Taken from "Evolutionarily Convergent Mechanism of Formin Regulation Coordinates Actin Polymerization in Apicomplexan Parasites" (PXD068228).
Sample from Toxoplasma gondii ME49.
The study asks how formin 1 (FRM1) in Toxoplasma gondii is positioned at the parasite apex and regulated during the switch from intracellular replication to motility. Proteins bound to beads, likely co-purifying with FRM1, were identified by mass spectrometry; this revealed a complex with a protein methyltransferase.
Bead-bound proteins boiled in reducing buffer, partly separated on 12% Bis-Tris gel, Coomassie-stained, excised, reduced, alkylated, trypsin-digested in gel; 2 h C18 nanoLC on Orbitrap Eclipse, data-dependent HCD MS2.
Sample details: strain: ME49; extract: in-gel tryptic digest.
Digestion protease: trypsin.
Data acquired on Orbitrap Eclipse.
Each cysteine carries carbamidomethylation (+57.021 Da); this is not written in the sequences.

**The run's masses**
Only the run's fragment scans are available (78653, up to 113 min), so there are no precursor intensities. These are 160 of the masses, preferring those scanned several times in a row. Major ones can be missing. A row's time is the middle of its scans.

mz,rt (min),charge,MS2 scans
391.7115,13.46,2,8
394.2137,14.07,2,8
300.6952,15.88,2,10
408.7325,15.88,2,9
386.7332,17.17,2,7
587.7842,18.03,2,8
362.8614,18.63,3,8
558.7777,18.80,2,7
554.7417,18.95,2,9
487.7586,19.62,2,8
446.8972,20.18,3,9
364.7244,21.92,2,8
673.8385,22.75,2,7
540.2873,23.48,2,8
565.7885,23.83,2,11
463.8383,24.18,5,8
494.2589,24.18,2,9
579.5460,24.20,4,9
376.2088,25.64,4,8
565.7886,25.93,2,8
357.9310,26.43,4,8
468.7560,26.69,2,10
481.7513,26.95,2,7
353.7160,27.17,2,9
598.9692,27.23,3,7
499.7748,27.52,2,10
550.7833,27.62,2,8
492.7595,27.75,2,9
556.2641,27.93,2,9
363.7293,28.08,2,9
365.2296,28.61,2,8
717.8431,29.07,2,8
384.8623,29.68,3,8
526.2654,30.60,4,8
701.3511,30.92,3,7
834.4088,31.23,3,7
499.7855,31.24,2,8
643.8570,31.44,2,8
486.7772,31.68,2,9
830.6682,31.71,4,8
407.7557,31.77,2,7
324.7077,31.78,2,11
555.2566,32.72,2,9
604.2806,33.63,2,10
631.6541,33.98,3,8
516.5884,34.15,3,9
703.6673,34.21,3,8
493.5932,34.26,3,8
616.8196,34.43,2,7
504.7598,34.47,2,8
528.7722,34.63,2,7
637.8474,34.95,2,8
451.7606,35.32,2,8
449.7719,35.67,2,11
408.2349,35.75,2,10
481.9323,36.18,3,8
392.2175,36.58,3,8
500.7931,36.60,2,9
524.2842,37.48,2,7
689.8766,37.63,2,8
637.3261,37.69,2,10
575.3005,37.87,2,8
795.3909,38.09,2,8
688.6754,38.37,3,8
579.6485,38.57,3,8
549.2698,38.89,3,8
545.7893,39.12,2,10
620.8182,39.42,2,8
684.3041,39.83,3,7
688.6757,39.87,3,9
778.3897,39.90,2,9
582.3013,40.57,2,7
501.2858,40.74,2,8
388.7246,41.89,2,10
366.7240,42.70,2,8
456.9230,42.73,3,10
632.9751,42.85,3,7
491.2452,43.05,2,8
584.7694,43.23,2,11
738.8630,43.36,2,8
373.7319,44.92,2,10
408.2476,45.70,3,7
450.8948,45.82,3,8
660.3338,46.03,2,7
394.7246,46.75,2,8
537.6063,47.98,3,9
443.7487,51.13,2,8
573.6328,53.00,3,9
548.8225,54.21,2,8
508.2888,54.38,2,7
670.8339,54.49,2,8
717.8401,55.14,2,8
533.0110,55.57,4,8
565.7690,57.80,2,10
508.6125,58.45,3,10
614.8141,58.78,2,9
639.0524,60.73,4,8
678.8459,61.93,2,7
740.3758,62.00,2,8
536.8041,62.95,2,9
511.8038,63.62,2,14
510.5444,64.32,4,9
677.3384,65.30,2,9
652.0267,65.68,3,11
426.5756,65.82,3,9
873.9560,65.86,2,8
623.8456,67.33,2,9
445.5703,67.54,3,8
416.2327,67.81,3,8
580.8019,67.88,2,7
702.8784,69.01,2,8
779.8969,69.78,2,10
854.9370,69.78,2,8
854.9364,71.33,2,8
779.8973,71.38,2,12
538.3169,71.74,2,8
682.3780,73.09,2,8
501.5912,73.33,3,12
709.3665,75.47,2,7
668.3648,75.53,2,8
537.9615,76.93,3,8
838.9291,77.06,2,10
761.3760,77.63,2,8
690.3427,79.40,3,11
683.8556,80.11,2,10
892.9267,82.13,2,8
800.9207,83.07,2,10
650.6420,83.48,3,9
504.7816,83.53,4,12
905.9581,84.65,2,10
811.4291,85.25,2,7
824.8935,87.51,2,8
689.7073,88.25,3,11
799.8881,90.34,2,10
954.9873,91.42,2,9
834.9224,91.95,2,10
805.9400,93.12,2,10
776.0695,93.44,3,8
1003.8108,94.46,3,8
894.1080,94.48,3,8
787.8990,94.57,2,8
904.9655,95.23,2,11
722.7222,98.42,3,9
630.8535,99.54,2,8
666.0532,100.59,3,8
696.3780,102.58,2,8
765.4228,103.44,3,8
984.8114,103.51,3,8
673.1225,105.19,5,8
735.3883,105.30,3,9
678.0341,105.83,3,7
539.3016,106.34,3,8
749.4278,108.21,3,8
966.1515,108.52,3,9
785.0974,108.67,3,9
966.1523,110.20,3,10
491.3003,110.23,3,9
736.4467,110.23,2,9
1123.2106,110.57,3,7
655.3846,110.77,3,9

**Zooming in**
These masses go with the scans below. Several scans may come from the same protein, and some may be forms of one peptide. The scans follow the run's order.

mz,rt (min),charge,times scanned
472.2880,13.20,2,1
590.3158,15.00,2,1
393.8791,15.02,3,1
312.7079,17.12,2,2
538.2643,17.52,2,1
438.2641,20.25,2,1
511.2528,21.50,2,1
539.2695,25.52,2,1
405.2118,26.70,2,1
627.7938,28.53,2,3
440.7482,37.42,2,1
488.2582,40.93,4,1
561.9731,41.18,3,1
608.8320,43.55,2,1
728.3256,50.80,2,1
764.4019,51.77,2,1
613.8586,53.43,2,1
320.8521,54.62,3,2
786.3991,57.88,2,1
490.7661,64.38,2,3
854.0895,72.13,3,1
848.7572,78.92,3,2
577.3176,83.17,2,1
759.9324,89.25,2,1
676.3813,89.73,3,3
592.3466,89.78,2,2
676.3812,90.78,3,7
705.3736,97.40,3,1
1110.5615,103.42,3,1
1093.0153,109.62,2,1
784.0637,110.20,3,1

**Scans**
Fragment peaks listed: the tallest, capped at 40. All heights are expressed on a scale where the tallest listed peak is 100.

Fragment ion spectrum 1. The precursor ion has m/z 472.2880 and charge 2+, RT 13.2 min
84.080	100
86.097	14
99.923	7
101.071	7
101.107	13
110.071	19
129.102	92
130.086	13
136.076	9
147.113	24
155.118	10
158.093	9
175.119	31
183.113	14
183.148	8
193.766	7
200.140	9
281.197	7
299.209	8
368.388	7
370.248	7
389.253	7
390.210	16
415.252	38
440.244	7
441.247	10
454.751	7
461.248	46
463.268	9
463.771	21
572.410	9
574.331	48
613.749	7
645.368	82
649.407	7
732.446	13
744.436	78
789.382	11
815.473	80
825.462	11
Fragment annotation: y_1+ +R at 175.119; y_4+ +ASG at 390.210; y_5+ +A at 461.248; y_6+ +I at 574.331; y_7+ +A at 645.368; y_8+ +V at 744.436; y_9+ +A at 815.473; b_2+ +KA at 200.140; b_3+ +V at 299.209; b_4+ +A at 370.248; y_1-NH3+ at 158.093; b_2-NH3+ at 183.113; b_3-H2O+ at 281.197; a_1+ at 101.107; precursor-NH3++ at 463.771; Imm-K-NH3 at 84.080; Imm-L/I at 86.097
Putative peptide: KAVAIAASGR
Confidence: 99%

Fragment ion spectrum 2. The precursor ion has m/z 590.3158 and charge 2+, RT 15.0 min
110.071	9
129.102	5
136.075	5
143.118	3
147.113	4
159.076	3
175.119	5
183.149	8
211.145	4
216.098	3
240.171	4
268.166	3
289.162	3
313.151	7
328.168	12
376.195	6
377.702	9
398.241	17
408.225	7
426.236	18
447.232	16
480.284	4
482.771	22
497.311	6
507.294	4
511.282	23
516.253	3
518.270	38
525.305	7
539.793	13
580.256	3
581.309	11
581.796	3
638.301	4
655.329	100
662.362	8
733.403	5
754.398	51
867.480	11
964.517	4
Fragment annotation: y_1+ +R at 175.119; y_3+ +GG at 289.162; y_4+ +S at 376.195; y_5+ +A at 447.232; y_6+ +A at 518.270; y_7+ +H at 655.329; y_7++ at 328.168; y_8+ +V at 754.398; y_8++ at 377.702; y_9+ +I at 867.480; y_10++ +P at 482.771; y_11++ +G at 511.282; y_12++ +G at 539.793; b_2+ +TG at 159.076; b_3+ +G at 216.098; b_4+ +P at 313.151; b_5+ +I at 426.236; b_6+ +V at 525.305; b_7+ +H at 662.362; b_8+ +A at 733.403; y_7-NH3+ at 638.301; b_5-H2O+ at 408.225; b_6-H2O+ at 507.294; a_5+ at 398.241; a_6+ at 497.311; precursor-H2O++ at 581.309; PI-CO internal at 183.149; PI internal at 211.145; GPI internal at 268.166; Imm-H at 110.071
Putative peptide: TGGPIVHAASGGR
Confidence: 99%

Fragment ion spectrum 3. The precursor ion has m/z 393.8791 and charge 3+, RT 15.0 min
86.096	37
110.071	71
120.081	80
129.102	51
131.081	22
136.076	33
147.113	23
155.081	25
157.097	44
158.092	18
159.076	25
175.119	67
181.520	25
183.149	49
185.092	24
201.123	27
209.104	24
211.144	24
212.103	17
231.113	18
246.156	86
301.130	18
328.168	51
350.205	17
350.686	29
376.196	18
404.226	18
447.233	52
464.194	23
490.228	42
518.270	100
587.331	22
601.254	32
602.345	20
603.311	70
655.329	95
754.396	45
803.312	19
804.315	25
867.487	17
Same neutral mass as scan 2, in a different charge state and at about the same time. The peaks in common include that scan's y_1+, y_4+, y_5+, y_6+, y_7+, y_7++, y_8+ and y_9+.
Fragment annotation: y_1+ +R at 175.119; y_4+ +SGG at 376.196; y_5+ +A at 447.233; y_6+ +A at 518.270; y_7+ +H at 655.329; y_7++ at 328.168; y_8+ +V at 754.396; y_9+ +I at 867.487; b_2+ +TG at 159.076; y_1-NH3+ at 158.092; a_2+ at 131.081; GP internal at 155.081; PI-CO internal at 183.149; HA internal at 209.104; PI internal at 211.144; GGP internal at 212.103; Imm-L/I at 86.096; Imm-H at 110.071
Putative peptide: TGGPIVHAASGGR
Confidence: 99%

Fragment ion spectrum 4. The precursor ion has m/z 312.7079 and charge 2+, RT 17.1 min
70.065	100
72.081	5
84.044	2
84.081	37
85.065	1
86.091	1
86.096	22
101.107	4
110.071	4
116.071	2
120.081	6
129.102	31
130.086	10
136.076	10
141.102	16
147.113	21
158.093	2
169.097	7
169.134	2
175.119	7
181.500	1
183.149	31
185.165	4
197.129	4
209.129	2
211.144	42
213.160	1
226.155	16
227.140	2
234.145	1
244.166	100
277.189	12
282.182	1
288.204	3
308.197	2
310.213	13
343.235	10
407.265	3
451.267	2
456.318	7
Fragment annotation: -
Putative peptide: none found

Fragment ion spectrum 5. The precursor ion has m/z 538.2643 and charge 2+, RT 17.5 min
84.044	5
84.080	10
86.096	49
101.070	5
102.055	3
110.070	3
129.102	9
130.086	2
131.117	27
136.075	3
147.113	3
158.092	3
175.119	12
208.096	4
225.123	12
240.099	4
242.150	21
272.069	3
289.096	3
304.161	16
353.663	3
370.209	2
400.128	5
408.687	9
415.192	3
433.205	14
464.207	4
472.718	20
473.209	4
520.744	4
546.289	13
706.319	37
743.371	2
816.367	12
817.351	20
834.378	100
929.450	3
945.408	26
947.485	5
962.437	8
Fragment annotation: y_1+ +R at 175.119; y_2+ +E at 304.161; y_3+ +E at 433.205; y_4+ +L at 546.289; y_5+ +C at 706.319; y_5++ at 353.663; y_6+ +Q at 834.378; y_7+ +Q at 962.437; b_2+ +LQ at 242.150; b_3+ +Q at 370.209; y_1-NH3+ at 158.092; y_3-H2O+ at 415.192; y_6-H2O+ at 816.367; y_6-NH3+ at 817.351; y_6-H2O++ at 408.687; y_7-NH3+ at 945.408; y_7-H2O++ at 472.718; y_7-NH3++ at 473.209; b_2-NH3+ at 225.123; QC internal at 289.096; Imm-E-H2O at 84.044; Imm-L/I at 86.096; Imm-Q at 101.070; Imm-E at 102.055
Putative peptide: LQQCLEER
Confidence: 99%

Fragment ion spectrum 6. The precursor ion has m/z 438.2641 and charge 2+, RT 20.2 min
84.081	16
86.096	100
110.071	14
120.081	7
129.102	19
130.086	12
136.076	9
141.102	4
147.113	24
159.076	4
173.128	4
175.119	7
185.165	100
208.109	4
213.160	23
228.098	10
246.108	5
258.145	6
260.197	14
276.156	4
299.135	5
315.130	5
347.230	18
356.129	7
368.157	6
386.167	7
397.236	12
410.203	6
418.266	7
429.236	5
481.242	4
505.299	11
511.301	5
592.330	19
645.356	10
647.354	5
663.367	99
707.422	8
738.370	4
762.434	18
Fragment annotation: y_1+ +K at 147.113; y_2+ +L at 260.197; y_3+ +S at 347.230; y_4+ +A at 418.266; y_5+ +S at 505.299; y_6+ +S at 592.330; y_7+ +A at 663.367; y_8+ +V at 762.434; b_2+ +LV at 213.160; y_1-H2O+ at 129.102; y_1-NH3+ at 130.086; y_7-H2O+ at 645.356; a_2+ at 185.165; AS internal at 159.076; ASS-H2O internal at 228.098; ASS internal at 246.108; VAS internal at 258.145; Imm-K-NH3 at 84.081; Imm-L/I at 86.096
Putative peptide: LVASSASLK
Confidence: 99%

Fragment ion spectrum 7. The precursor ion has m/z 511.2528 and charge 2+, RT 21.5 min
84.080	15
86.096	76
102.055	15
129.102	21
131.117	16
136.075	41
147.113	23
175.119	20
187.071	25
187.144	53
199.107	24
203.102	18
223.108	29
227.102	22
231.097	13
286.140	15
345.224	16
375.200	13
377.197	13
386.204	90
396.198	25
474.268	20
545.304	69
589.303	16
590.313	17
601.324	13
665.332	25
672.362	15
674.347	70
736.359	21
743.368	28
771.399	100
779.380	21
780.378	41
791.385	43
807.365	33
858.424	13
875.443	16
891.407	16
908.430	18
Fragment annotation: y_1+ +R at 175.119; y_3+ +AE at 375.200; y_4+ +V at 474.268; y_5+ +A at 545.304; y_6+ +E at 674.347; y_7+ +P at 771.399; y_7++ at 386.204; y_8+ +S at 858.424; y_7-H2O++ at 377.197; a_2+ at 223.108; PE-CO internal at 199.107; PE internal at 227.102; Imm-E at 102.055; Imm-Y at 136.075
Putative peptide: YSPEAVAER
Confidence: 99%

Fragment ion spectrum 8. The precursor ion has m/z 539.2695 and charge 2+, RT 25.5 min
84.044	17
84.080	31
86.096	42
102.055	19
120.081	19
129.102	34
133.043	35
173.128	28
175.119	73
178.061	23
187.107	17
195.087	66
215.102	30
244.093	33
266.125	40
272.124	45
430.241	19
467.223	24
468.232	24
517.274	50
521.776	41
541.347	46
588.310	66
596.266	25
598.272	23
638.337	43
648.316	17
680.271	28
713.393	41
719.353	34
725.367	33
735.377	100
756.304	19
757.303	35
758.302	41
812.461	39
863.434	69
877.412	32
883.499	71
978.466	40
Fragment annotation: y_1+ +R at 175.119; y_4+ +SAP at 430.241; y_5+ +S at 517.274; y_6+ +A at 588.310; y_7+ +F at 735.377; y_9+ +GA at 863.434; y_10+ +D at 978.466; b_2+ +VD at 215.102; b_3+ +G at 272.124; a_2+ at 187.107; DGA internal at 244.093; Imm-F at 120.081
Putative peptide: VDGAFASSAPR
Confidence: 99%

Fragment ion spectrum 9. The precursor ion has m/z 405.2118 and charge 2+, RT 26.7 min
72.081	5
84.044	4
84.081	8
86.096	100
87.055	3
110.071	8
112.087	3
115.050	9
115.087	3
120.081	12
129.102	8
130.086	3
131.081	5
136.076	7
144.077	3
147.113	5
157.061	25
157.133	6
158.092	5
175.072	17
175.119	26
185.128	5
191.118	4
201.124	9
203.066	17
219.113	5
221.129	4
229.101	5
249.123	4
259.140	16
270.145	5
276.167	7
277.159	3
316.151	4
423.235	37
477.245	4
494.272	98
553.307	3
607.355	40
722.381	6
Fragment annotation: y_1+ +R at 175.119; y_2+ +T at 276.167; y_3+ +F at 423.235; y_4+ +A at 494.272; y_5+ +I at 607.355; y_6+ +D at 722.381; b_2+ +SD at 203.066; b_3+ +I at 316.151; y_1-NH3+ at 158.092; y_2-NH3+ at 259.140; y_4-NH3+ at 477.245; a_2+ at 175.072; IA-CO internal at 157.133; IA internal at 185.128; AF-CO internal at 191.118; AF internal at 219.113; FT-CO internal at 221.129; FT internal at 249.123; Imm-L/I at 86.096; Imm-R-NH3 at 112.087; Imm-F at 120.081
Putative peptide: SDIAFTR
Confidence: 99%

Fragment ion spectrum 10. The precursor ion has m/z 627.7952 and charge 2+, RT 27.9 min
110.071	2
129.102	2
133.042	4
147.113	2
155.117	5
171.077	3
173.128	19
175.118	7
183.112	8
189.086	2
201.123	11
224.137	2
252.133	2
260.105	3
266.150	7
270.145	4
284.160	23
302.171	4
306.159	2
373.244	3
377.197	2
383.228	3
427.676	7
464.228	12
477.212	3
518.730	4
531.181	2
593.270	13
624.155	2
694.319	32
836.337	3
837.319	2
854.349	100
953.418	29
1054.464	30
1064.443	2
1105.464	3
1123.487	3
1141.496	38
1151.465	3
Fragment annotation: y_1+ +R at 175.118; y_2+ +M at 306.159; y_3+ +A at 377.197; y_4+ +S at 464.228; y_5+ +E at 593.270; y_6+ +T at 694.319; y_7+ +C at 854.349; y_7++ at 427.676; y_8+ +V at 953.418; y_8++ at 477.212; y_9+ +T at 1054.464; y_10+ +S at 1141.496; b_2+ +IS at 201.123; b_3+ +T at 302.171; y_7-H2O+ at 836.337; y_7-NH3+ at 837.319; y_9-H2O++ at 518.730; y_10-H2O+ at 1123.487; b_2-H2O+ at 183.112; b_3-H2O+ at 284.160; b_4-H2O+ at 383.228; a_2+ at 173.128; ST-H2O internal at 171.077; ST internal at 189.086; VC internal at 260.105; Imm-C(cam) at 133.042
Putative peptide: ISTVCTESAMR
Confidence: 99%

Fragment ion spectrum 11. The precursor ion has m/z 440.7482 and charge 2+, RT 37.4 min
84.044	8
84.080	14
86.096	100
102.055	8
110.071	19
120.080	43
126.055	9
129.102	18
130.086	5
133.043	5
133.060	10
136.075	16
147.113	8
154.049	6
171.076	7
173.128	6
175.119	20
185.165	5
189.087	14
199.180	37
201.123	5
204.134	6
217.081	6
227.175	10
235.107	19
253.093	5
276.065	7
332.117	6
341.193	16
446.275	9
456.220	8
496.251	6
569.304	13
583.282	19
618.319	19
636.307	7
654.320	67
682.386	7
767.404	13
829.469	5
Fragment annotation: y_1+ +R at 175.119; y_4+ +FSS at 496.251; y_5+ +S at 583.282; y_6+ +A at 654.320; y_7+ +L at 767.404; b_2+ +LL at 227.175; y_6-H2O+ at 636.307; a_2+ at 199.180; SF internal at 235.107; Imm-L/I at 86.096; Imm-F at 120.080
Putative peptide: LLASFSSR
Confidence: 99%

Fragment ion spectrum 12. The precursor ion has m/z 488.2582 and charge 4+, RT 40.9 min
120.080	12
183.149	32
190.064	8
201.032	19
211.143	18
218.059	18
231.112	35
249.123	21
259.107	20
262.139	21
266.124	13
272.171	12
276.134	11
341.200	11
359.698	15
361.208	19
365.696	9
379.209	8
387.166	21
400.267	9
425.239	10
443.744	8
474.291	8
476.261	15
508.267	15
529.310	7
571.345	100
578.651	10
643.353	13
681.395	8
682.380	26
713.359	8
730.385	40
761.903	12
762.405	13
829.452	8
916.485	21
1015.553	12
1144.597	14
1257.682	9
Fragment annotation: y_2+ +PR at 272.171; b_2+ +TF at 249.123; b_7+ at 730.385; b_7++ at 365.696; b_8+ +V at 829.452; b_2-H2O+ at 231.112; b_7-NH3+ at 713.359; Imm-F at 120.080
Putative peptide: TFGKQAPVPHDCVAVAPR
Confidence: 60%
Lower-ranked matches: anything else, 40%
Probably mixed in: GCPIAGHIEVSVSNEKPR (4+, m/z 488.25): b_2+ at 218.059; y_3+ at 400.267; y_4+ at 529.310; y_5+ at 643.353; y_8+ at 916.485; y_9+ at 1015.553; y_10+ at 1144.597; y_11+ at 1257.682

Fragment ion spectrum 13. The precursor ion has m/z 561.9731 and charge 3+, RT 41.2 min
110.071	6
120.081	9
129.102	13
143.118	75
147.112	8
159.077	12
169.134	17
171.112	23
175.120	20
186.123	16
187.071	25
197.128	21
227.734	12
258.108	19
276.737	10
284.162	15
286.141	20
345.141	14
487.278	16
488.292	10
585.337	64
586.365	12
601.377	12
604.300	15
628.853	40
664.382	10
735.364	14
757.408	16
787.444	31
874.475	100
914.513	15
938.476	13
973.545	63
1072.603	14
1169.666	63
Fragment annotation: y_1+ +R at 175.120; y_5+ at 488.292; y_6+ +L at 601.377; y_8+ +GE at 787.444; y_9+ +S at 874.475; y_10+ +V at 973.545; y_10++ at 487.278; y_11+ +V at 1072.603; y_12+ +P at 1169.666; y_12++ at 585.337; y_13++ +S at 628.853; y_16++ +DAA at 757.408; b_2+ +AV at 171.112; b_3+ +D at 286.141; a_2+ at 143.118; AS internal at 159.077; PV-CO internal at 169.134; GK internal at 186.123; DA internal at 187.071; PV internal at 197.128; DAA internal at 258.108; SPV internal at 284.162; DAAS internal at 345.141
Putative peptide: AVDAASPVVSGELGAGKR
Confidence: 99%

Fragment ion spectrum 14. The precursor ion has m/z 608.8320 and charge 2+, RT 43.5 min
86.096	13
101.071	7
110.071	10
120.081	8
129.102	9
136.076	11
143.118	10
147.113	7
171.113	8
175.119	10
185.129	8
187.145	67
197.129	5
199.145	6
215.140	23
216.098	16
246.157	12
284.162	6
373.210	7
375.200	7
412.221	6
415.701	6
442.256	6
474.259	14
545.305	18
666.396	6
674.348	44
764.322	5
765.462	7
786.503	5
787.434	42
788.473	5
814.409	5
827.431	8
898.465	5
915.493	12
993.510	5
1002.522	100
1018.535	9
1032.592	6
Fragment annotation: y_1+ +R at 175.119; y_2+ +A at 246.157; y_3+ +E at 375.200; y_5+ +AV at 545.305; y_6+ +E at 674.348; y_7+ +I at 787.434; y_8+ +Q at 915.493; y_9+ +S at 1002.522; b_2+ +TI at 215.140; y_8-NH3+ at 898.465; b_2-H2O+ at 197.129; b_3-H2O+ at 284.162; b_4-H2O+ at 412.221; a_2+ at 187.145; AV-CO internal at 143.118; AV internal at 171.113; SQ internal at 216.098; Imm-L/I at 86.096; Imm-Q at 101.071
Putative peptide: TISQIEAVEAR
Confidence: 99%

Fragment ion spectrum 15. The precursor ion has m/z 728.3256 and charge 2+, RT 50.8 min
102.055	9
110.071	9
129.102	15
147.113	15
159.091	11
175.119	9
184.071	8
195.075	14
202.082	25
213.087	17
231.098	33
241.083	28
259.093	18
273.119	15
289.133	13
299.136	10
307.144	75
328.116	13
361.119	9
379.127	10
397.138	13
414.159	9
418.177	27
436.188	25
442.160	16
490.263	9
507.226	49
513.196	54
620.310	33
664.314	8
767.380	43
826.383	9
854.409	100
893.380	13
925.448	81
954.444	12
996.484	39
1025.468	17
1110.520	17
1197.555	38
Fragment annotation: y_1+ +K at 147.113; y_2+ +C at 307.144; y_3+ +E at 436.188; y_4+ +A at 507.226; y_5+ +L at 620.310; y_6+ +F at 767.380; y_7+ +S at 854.409; y_8+ +A at 925.448; y_9+ +A at 996.484; y_10+ +N at 1110.520; y_11+ +S at 1197.555; b_2+ +EE at 259.093; y_1-H2O+ at 129.102; y_2-H2O+ at 289.133; y_3-H2O+ at 418.177; b_2-H2O+ at 241.083; b_3-H2O+ at 328.116; b_4-H2O+ at 442.160; b_5-H2O+ at 513.196; a_1+ at 102.055; a_2+ at 231.098; SN-H2O internal at 184.071; SN internal at 202.082; SNA internal at 273.119; AEC internal at 361.119
Putative peptide: EESNAASFLAECK
Confidence: 99%

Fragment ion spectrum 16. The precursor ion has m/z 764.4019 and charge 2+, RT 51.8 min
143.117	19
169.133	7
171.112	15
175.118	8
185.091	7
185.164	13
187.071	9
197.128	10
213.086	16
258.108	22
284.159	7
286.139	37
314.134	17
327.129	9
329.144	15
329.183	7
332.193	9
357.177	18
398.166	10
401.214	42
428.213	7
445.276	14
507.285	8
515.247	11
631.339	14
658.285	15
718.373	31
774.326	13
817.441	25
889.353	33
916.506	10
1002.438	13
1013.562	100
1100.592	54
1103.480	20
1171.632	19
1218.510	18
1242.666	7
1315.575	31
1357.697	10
Relative to scan 13, this peptide measures about 156.11 Da lighter. The peaks in common include scan 13's b_2+ and b_3+. Shifted by that mass: scan 13's y_5+ to 332.193 (y_4+ here), y_6+ to 445.276 (y_5+ here), y_8+ to 631.339 (y_7+ here), y_9+ to 718.373 (y_8+ here), y_10+ to 817.441 (y_9+ here).
Fragment annotation: y_4+ at 332.193; y_5+ +L at 445.276; y_7+ +GE at 631.339; y_8+ +S at 718.373; y_9+ +V at 817.441; y_10+ +V at 916.506; y_11+ +P at 1013.562; y_11++ at 507.285; y_12+ +S at 1100.592; y_13+ +A at 1171.632; y_14+ +A at 1242.666; y_15+ +D at 1357.697; b_2+ +AV at 171.112; b_3+ +D at 286.139; b_4+ +A at 357.177; b_5+ +A at 428.213; b_6+ +S at 515.247; a_2+ at 143.117; a_4+ at 329.183; PV-CO internal at 169.133; SP internal at 185.091; DA internal at 187.071; PV internal at 197.128; DAA internal at 258.108; SPV internal at 284.159
Putative peptide: AVDAASPVVSGELGAGK
Confidence: 99%

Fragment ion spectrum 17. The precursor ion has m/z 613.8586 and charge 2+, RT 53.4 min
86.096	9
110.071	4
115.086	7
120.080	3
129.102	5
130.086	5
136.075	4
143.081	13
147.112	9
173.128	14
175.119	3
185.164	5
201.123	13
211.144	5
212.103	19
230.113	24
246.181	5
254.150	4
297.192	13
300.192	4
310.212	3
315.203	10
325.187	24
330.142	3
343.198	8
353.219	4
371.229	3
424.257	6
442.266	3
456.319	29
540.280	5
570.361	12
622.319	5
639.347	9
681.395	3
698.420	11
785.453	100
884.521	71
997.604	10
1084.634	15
Fragment annotation: y_1+ +K at 147.112; y_2+ +V at 246.181; y_4+ +PL at 456.319; y_5+ +N at 570.361; y_6+ +Q at 698.420; y_7+ +S at 785.453; y_8+ +V at 884.521; y_9+ +L at 997.604; y_10+ +S at 1084.634; b_2+ +AA at 143.081; b_3+ +S at 230.113; b_4+ +L at 343.198; b_5+ +V at 442.266; y_1-H2O+ at 129.102; y_1-NH3+ at 130.086; y_6-NH3+ at 681.395; b_3-H2O+ at 212.103; b_4-H2O+ at 325.187; b_5-H2O+ at 424.257; b_7-H2O+ at 639.347; a_2+ at 115.086; a_4+ at 315.203; SL-CO internal at 173.128; SL internal at 201.123; PL internal at 211.144; SLV internal at 300.192; PLV internal at 310.212; SQN internal at 330.142; ASLV internal at 371.229; Imm-L/I at 86.096
Putative peptide: AASLVSQNPLVK
Confidence: 99%

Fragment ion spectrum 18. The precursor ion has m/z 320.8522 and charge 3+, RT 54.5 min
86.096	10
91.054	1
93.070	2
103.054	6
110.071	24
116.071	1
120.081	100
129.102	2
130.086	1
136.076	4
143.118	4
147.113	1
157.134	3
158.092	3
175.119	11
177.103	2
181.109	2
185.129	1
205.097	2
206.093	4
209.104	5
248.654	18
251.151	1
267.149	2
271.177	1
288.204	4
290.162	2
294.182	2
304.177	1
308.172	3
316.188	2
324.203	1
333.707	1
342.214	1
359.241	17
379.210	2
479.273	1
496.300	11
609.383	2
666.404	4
Fragment annotation: y_1+ +R at 175.119; y_2+ +I at 288.204; y_3+ +A at 359.241; y_4+ +H at 496.300; y_4++ at 248.654; y_5+ +L at 609.383; y_6+ +G at 666.404; y_6++ at 333.707; y_1-NH3+ at 158.092; y_2-NH3+ at 271.177; y_3-NH3+ at 342.214; y_4-NH3+ at 479.273; a_2+ at 267.149; AI-CO internal at 157.134; FG-CO internal at 177.103; HA-CO internal at 181.109; AI internal at 185.129; FG internal at 205.097; HA internal at 209.104; LH internal at 251.151; GLH internal at 308.172; GLHA internal at 379.210; Imm-L/I at 86.096; Imm-H at 110.071; Imm-F at 120.081
Putative peptide: FFGLHAIR
Confidence: 99%

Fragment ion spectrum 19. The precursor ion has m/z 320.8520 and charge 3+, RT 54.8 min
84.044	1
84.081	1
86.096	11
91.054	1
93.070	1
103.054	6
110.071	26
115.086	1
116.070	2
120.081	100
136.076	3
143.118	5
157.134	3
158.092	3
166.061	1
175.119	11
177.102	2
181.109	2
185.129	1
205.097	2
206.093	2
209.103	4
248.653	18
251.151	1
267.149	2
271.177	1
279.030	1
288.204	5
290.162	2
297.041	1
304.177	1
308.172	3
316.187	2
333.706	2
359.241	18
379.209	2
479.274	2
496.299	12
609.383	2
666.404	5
The same precursor as scan 18 and at about the same time. Shared peaks include scan 18's y_1+, y_2+, y_3+, y_4+, y_4++, y_5+, y_6+ and y_6++.
Fragment annotation: y_1+ +R at 175.119; y_2+ +I at 288.204; y_3+ +A at 359.241; y_4+ +H at 496.299; y_4++ at 248.653; y_5+ +L at 609.383; y_6+ +G at 666.404; y_6++ at 333.706; y_1-NH3+ at 158.092; y_2-NH3+ at 271.177; y_4-NH3+ at 479.274; a_2+ at 267.149; AI-CO internal at 157.134; FG-CO internal at 177.102; HA-CO internal at 181.109; AI internal at 185.129; FG internal at 205.097; HA internal at 209.103; LH internal at 251.151; GLH internal at 308.172; GLHA internal at 379.209; Imm-L/I at 86.096; Imm-H at 110.071; Imm-F at 120.081
Putative peptide: FFGLHAIR
Confidence: 99%

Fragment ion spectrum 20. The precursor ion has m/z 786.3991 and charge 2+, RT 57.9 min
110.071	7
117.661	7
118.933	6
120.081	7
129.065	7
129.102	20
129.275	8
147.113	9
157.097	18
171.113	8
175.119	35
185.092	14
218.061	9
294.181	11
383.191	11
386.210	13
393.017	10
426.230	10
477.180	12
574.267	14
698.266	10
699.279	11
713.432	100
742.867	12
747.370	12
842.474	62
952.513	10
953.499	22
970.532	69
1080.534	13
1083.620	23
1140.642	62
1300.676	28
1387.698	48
Fragment annotation: y_1+ +R at 175.119; y_6+ at 713.432; y_7+ +E at 842.474; y_8+ +Q at 970.532; y_9+ +L at 1083.620; y_10+ +G at 1140.642; y_11+ +C at 1300.676; y_12+ +S at 1387.698; b_2+ +SP at 185.092; y_8-H2O+ at 952.513; y_8-NH3+ at 953.499; a_2+ at 157.097; GL internal at 171.113; CG internal at 218.061
Putative peptide: SPSCGLQEPLSLQR
Confidence: 99%

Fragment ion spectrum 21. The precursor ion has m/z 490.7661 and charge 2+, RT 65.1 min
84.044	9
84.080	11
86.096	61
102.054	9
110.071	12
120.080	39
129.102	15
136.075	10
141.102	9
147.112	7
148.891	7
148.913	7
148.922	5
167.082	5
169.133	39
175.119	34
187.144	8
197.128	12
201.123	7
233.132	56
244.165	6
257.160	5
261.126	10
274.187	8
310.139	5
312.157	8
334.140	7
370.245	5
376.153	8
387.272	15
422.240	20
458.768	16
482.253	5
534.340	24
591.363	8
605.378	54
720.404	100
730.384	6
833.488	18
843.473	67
Fragment annotation: y_1+ +R at 175.119; y_2+ +V at 274.187; y_3+ +L at 387.272; y_4+ +F at 534.340; y_5+ +A at 605.378; y_6+ +D at 720.404; y_7+ +L at 833.488; b_2+ +M[Oxidation]L at 261.126; b_3+ +D at 376.153; y_2-NH3+ at 257.160; y_3-NH3+ at 370.245; b_2-CH4SO+ at 197.128; b_3-CH4SO+ at 312.157; a_2+ at 233.132; precursor-CH4SO++ at 458.768; precursor-NH3++ at 482.253; DAF internal at 334.140; Imm-L/I at 86.096; Imm-F at 120.080
Putative peptide: M[Oxidation]LDAFLVR
Confidence: 99%

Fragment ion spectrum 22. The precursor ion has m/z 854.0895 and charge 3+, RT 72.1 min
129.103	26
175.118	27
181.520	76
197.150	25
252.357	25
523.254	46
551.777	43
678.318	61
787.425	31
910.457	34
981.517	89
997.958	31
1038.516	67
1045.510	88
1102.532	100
Fragment annotation: y_1+ +R at 175.118; y_5+ at 678.318; y_10+ at 1045.510; y_10++ at 523.254; y_11+ +G at 1102.532; y_11++ at 551.777; b_8+ at 787.425; y_10-CH4SO+ at 981.517
Putative peptide: LAQQFGAASGSAGAAGLGPGGGVLEM[Oxidation]NR
Confidence: 60%
Lower-ranked matches: anything else, 40%

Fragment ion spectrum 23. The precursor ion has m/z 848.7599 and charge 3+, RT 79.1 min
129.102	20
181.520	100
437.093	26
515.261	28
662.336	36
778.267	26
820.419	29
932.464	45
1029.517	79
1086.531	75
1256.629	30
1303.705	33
Fragment annotation: y_5+ at 662.336; y_9+ at 932.464; y_10+ +P at 1029.517; y_10++ at 515.261; y_11+ +G at 1086.531; y_13+ +GL at 1256.629
Putative peptide: LAQQFGAASGSAGAAGLGPGGGVLEMNR
Confidence: 60%
Lower-ranked matches: anything else, 40%

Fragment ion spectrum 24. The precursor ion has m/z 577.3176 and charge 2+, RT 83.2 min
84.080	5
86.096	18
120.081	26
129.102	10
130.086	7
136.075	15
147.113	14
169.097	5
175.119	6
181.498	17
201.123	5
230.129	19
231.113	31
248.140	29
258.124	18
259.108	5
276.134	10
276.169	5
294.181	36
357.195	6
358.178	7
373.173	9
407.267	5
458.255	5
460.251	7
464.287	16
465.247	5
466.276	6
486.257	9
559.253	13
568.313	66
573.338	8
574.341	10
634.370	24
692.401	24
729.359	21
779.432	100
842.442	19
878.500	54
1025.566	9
Fragment annotation: y_1+ +K at 147.113; y_2+ +F at 294.181; y_3+ +L at 407.267; y_4+ +G at 464.287; y_6+ +DL at 692.401; y_7+ +S at 779.432; y_8+ +V at 878.500; y_9+ +F at 1025.566; b_2+ +QF at 276.134; y_1-H2O+ at 129.102; y_1-NH3+ at 130.086; y_2-H2O+ at 276.169; b_2-H2O+ at 258.124; b_2-NH3+ at 259.108; b_3-H2O+ at 357.195; b_3-NH3+ at 358.178; b_5-H2O+ at 559.253; b_7-H2O+ at 729.359; b_8-H2O+ at 842.442; a_2+ at 248.140; precursor-H2O++ at 568.313; SDLG internal at 373.173; Imm-K-NH3 at 84.080; Imm-L/I at 86.096; Imm-F at 120.081
Putative peptide: QFVSDLGLFK
Confidence: 99%

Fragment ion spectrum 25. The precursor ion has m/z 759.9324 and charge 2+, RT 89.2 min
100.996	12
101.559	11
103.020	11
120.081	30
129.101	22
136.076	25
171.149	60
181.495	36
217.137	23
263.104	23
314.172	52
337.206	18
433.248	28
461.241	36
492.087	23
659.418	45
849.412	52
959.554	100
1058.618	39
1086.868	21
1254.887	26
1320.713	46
Fragment annotation: y_6+ at 659.418; y_9+ +NSV at 959.554; y_10+ +V at 1058.618; y_12+ +DF at 1320.713; b_3+ +VVD at 314.172; b_4+ +F at 461.241; y_1-H2O+ at 129.101; a_2+ at 171.149; a_4+ at 433.248; DF internal at 263.104; Imm-F at 120.081
Putative peptide: VVDFVNSVVSVVQK
Confidence: 90%

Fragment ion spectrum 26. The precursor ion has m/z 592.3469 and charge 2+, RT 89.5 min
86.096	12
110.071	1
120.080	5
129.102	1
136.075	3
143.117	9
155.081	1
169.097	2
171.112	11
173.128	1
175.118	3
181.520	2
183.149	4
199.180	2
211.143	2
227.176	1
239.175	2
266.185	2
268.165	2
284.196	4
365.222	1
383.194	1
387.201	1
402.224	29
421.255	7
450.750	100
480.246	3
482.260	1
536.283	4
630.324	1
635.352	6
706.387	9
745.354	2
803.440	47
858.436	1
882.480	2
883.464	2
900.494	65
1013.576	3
Fragment annotation: y_1+ +R at 175.118; y_3+ +VF at 421.255; y_4+ +D at 536.283; y_5+ +V at 635.352; y_6+ +A at 706.387; y_7+ +P at 803.440; y_7++ at 402.224; y_8+ +P at 900.494; y_8++ at 450.750; y_9+ +L at 1013.576; b_2+ +GI at 171.112; b_3+ +L at 284.196; y_8-H2O+ at 882.480; y_8-NH3+ at 883.464; b_3-H2O+ at 266.185; a_2+ at 143.117; PA internal at 169.097; LP-CO internal at 183.149; IL-CO internal at 199.180; LP internal at 211.143; IL internal at 227.176; PAV internal at 268.165; PAVD internal at 383.194; PPAVD internal at 480.246; PAVDV internal at 482.260; Imm-L/I at 86.096; Imm-F at 120.080
Putative peptide: GILPPAVDVFR
Confidence: 99%

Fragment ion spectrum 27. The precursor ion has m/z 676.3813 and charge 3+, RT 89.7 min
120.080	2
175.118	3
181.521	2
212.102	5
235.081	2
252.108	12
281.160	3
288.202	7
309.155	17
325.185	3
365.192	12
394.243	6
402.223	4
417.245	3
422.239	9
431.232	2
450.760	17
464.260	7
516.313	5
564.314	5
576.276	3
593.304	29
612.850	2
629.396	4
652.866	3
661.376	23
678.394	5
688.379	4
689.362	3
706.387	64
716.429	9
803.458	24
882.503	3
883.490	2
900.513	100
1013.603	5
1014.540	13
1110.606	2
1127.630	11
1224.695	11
Relative to scan 26, the neutral mass is about 843.44 Da heavier. Recurring here: scan 26's y_1+, y_6+ and y_7++. Moved by the same mass: that scan's b_2+ to 1014.540 (b_9+ here), b_3+ to 1127.630 (b_10+ here).
Fragment annotation: y_1+ +R at 175.118; y_6+ at 706.387; y_7++ +P at 402.223; b_5++ at 309.155; b_9+ at 1014.540; b_10+ +L at 1127.630; b_10++ at 564.314; b_11+ +P at 1224.695; b_11++ at 612.850; b_12++ +P at 661.376; y_6-H2O+ at 688.379; y_6-NH3+ at 689.362; b_10-NH3+ at 1110.606; b_12-NH3++ at 652.866; Imm-F at 120.080
Putative peptide: REALM[Oxidation]ARGILPPAVDVFR
Confidence: 90%

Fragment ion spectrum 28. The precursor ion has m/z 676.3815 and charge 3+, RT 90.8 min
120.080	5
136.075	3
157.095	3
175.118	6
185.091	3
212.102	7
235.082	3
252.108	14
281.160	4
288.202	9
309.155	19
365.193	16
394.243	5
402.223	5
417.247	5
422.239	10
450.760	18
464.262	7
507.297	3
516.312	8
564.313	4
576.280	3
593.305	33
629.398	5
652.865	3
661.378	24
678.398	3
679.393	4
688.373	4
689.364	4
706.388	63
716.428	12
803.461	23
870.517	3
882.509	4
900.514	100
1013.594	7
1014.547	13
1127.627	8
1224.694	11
The same precursor as scan 27. The peaks in common include scan 27's b_9+, b_10+, b_10++, b_11+, b_12++, y_1+, y_6+ and y_7++.
Fragment annotation: y_1+ +R at 175.118; y_6+ at 706.388; y_7++ +P at 402.223; y_9+ +LP at 1013.594; y_9++ at 507.297; b_5++ at 309.155; b_9+ at 1014.547; b_10+ +L at 1127.627; b_10++ at 564.313; b_11+ +P at 1224.694; b_12++ +P at 661.378; y_6-H2O+ at 688.373; y_6-NH3+ at 689.364; b_12-NH3++ at 652.865; Imm-F at 120.080
Putative peptide: REALM[Oxidation]ARGILPPAVDVFR
Confidence: 90%

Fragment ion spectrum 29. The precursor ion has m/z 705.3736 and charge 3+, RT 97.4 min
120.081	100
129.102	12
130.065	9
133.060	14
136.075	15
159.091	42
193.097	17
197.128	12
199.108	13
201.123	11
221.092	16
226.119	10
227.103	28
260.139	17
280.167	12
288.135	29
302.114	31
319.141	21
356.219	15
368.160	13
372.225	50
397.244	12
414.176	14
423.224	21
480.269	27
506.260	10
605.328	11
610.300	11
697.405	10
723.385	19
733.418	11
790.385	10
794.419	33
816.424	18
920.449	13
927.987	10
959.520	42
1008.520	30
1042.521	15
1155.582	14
Fragment annotation: y_3+ +PQK at 372.225; y_6+ +TFL at 733.418; y_8+ +PE at 959.520; y_8++ at 480.269; b_3+ +FHE at 414.176; b_5+ +PV at 610.300; b_6+ +L at 723.385; b_7+ +A at 794.419; b_9+ +VD at 1008.520; b_10+ +F at 1155.582; y_1-H2O+ at 129.102; y_7-NH3++ at 423.224; PV internal at 197.128; EP-CO internal at 199.108; PQ internal at 226.119; EP internal at 227.103; Imm-F at 120.081
Putative peptide: FHEPVLAVDFPETFLPQK
Confidence: 90%

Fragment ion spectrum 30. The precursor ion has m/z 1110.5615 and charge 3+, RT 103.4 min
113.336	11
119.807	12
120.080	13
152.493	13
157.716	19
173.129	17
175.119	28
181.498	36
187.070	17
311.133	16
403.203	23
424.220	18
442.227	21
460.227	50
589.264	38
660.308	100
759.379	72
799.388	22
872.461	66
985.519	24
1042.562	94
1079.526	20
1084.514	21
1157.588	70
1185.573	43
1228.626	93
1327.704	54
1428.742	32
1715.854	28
Fragment annotation: y_1+ +R at 175.119; y_4+ +GGN at 403.203; y_5+ +G at 460.227; y_6+ +E at 589.264; y_7+ +A at 660.308; y_8+ +V at 759.379; y_9+ +L at 872.461; y_11+ +GL at 1042.562; y_12+ +D at 1157.588; y_13+ +A at 1228.626; y_14+ +V at 1327.704; y_15+ +T at 1428.742; y_18+ +GET at 1715.854; b_5-H2O+ at 442.227; a_2+ at 173.129; GE internal at 187.070
Putative peptide: SLSTAVASPTAGCLGAAVGETTVADGLLVAEGGGNR
Confidence: 90%

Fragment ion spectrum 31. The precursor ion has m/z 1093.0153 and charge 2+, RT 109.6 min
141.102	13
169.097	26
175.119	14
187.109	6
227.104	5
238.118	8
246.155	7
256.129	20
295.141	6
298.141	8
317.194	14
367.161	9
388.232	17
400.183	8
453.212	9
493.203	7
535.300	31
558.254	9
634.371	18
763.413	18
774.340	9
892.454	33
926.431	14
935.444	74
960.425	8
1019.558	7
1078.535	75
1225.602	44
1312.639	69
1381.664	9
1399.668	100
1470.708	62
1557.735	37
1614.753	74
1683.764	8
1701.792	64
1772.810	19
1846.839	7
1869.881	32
Fragment annotation: y_1+ +R at 175.119; y_2+ +A at 246.155; y_3+ +A at 317.194; y_4+ +A at 388.232; y_5+ +F at 535.300; y_6+ +V at 634.371; y_7+ +E at 763.413; y_8+ +E at 892.454; y_9+ +W at 1078.535; y_10+ +F at 1225.602; y_11+ +S at 1312.639; y_12+ +S at 1399.668; y_13+ +A at 1470.708; y_14+ +S at 1557.735; y_15+ +G at 1614.753; y_16+ +S at 1701.792; y_18+ +PA at 1869.881; y_18++ at 935.444; b_2+ +VS at 187.109; b_11+ at 960.425; y_12-H2O+ at 1381.664; y_18-H2O++ at 926.431; b_2-H2O+ at 169.097; b_3-H2O+ at 298.141; EP internal at 227.104; PAS-H2O internal at 238.118; PAS internal at 256.129; PASGS internal at 400.183
Putative peptide: VSEPASGSASSFWEEVFAAAR
Confidence: 99%

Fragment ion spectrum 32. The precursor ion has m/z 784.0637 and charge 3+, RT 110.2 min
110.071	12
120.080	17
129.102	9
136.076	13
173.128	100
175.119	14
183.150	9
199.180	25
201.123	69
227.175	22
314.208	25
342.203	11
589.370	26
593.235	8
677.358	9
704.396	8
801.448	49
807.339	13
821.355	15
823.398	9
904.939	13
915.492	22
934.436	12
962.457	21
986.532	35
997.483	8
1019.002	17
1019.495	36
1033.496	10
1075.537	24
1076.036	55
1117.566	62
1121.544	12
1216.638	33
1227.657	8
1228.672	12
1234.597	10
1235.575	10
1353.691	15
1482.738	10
Fragment annotation: y_1+ +R at 175.119; y_5+ at 589.370; y_6+ +D at 704.396; y_7+ +P at 801.448; y_8+ +N at 915.492; y_9+ +A at 986.532; y_10+ +M at 1117.566; y_11+ +V at 1216.638; y_12+ +H at 1353.691; y_12++ at 677.358; y_13+ +E at 1482.738; y_14++ +Y at 823.398; y_15++ +Y at 904.939; y_16++ +D at 962.457; y_17++ +L at 1019.002; y_18++ +L at 1075.537; b_2+ +SI at 201.123; b_3+ +L at 314.208; b_8+ at 997.483; a_2+ at 173.128; IL-CO internal at 199.180; IL internal at 227.175; LLD internal at 342.203; YYEH internal at 593.235; Imm-H at 110.071; Imm-Y at 136.076; y_17++ M+1 at 1019.495; y_18++ M+1 at 1076.036
Putative peptide: SILLDYYEHVMANPDSLLTR
Confidence: 99%

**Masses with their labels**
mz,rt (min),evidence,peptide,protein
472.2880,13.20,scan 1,KAVAIAASGR,ARID/BRIGHT DNA binding domain-containing protein (S8ERL9)
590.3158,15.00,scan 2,TGGPIVHAASGGR,ARID/BRIGHT DNA binding domain-containing protein (S8ERL9)
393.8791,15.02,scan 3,TGGPIVHAASGGR,ARID/BRIGHT DNA binding domain-containing protein (S8ERL9)
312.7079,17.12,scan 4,unlabelled,-
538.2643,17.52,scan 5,LQQCLEER,ARID/BRIGHT DNA binding domain-containing protein (S8ERL9)
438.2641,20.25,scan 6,LVASSASLK,ARID/BRIGHT DNA binding domain-containing protein (S8ERL9)
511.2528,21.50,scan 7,YSPEAVAER,ARID/BRIGHT DNA binding domain-containing protein (S8ERL9)
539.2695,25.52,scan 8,VDGAFASSAPR,Phosphatidylinositol-4-phosphate 5-kinase (S8F6A4)
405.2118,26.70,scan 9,SDIAFTR,ARID/BRIGHT DNA binding domain-containing protein (S8ERL9)
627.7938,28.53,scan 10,ISTVCTESAMR,ARID/BRIGHT DNA binding domain-containing protein (S8ERL9)
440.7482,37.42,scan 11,LLASFSSR,Transmembrane protein (S8F267)
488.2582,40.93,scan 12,TFGKQAPVPHDCVAVAPR (uncertain),"Transmembrane protein (S8F267), if the peptide is right"
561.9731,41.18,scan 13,AVDAASPVVSGELGAGKR,ARID/BRIGHT DNA binding domain-containing protein (S8ERL9)
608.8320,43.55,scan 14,TISQIEAVEAR,Phosphatidylinositol-4-phosphate 5-kinase (S8F6A4)
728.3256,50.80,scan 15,EESNAASFLAECK,ARID/BRIGHT DNA binding domain-containing protein (S8ERL9)
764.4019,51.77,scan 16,AVDAASPVVSGELGAGK,ARID/BRIGHT DNA binding domain-containing protein (S8ERL9)
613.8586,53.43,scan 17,AASLVSQNPLVK,ARID/BRIGHT DNA binding domain-containing protein (S8ERL9)
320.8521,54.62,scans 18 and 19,FFGLHAIR,Phosphatidylinositol-4-phosphate 5-kinase (S8F6A4)
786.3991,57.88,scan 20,SPSCGLQEPLSLQR,Phosphatidylinositol-4-phosphate 5-kinase (S8F6A4)
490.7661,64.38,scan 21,M[Oxidation]LDAFLVR,ARID/BRIGHT DNA binding domain-containing protein (S8ERL9)
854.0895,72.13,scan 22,LAQQFGAASGSAGAAGLGPGGGVLEM[Oxidation]NR (uncertain),"ARID/BRIGHT DNA binding domain-containing protein (S8ERL9), if the peptide is right"
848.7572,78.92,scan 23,LAQQFGAASGSAGAAGLGPGGGVLEMNR (uncertain),"ARID/BRIGHT DNA binding domain-containing protein (S8ERL9), if the peptide is right"
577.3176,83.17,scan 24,QFVSDLGLFK,ARID/BRIGHT DNA binding domain-containing protein (S8ERL9)
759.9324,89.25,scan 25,VVDFVNSVVSVVQK,Phosphatidylinositol-4-phosphate 5-kinase (S8F6A4)
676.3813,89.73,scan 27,REALM[Oxidation]ARGILPPAVDVFR,ARID/BRIGHT DNA binding domain-containing protein (S8ERL9)
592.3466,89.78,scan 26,GILPPAVDVFR,ARID/BRIGHT DNA binding domain-containing protein (S8ERL9)
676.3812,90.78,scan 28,REALM[Oxidation]ARGILPPAVDVFR,ARID/BRIGHT DNA binding domain-containing protein (S8ERL9)
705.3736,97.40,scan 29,FHEPVLAVDFPETFLPQK,Transmembrane protein (S8F267)
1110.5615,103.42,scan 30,SLSTAVASPTAGCLGAAVGETTVADGLLVAEGGGNR,ARID/BRIGHT DNA binding domain-containing protein (S8ERL9)
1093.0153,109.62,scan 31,VSEPASGSASSFWEEVFAAAR,ARID/BRIGHT DNA binding domain-containing protein (S8ERL9)
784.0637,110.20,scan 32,SILLDYYEHVMANPDSLLTR,Phosphatidylinositol-4-phosphate 5-kinase (S8F6A4)

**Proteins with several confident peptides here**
- Scans 1, 2, 3, 5, 6, 7, 9, 10, 13, 15, 16, 17, 21, 24, 26, 27, 28, 30 and 31: 17 peptides of ARID/BRIGHT DNA binding domain-containing protein (TGME49_246170, S8ERL9). These scans cover residues 266-274, 281-306, 473-493, 500-512, 522-557, 610-616, 729-747, 759-776, 894-906, 929-938, 1078-1086 and 1243-1264 of its 2713 residues. Scans 22 and 23 may belong here too.
- Scans 8, 14, 18, 19, 20, 25 and 32: 6 peptides of Phosphatidylinositol-4-phosphate 5-kinase (TGME49_230490, S8F6A4). These scans cover residues 190-203, 354-367, 486-496, 596-606 and 1030-1057 of its 1293 residues.
- Scans 11 and 29: 2 peptides of Transmembrane protein (TGME49_274100, S8F267). These scans cover residues 244-261 and 462-469 of its 511 residues. Scan 12 may belong here too.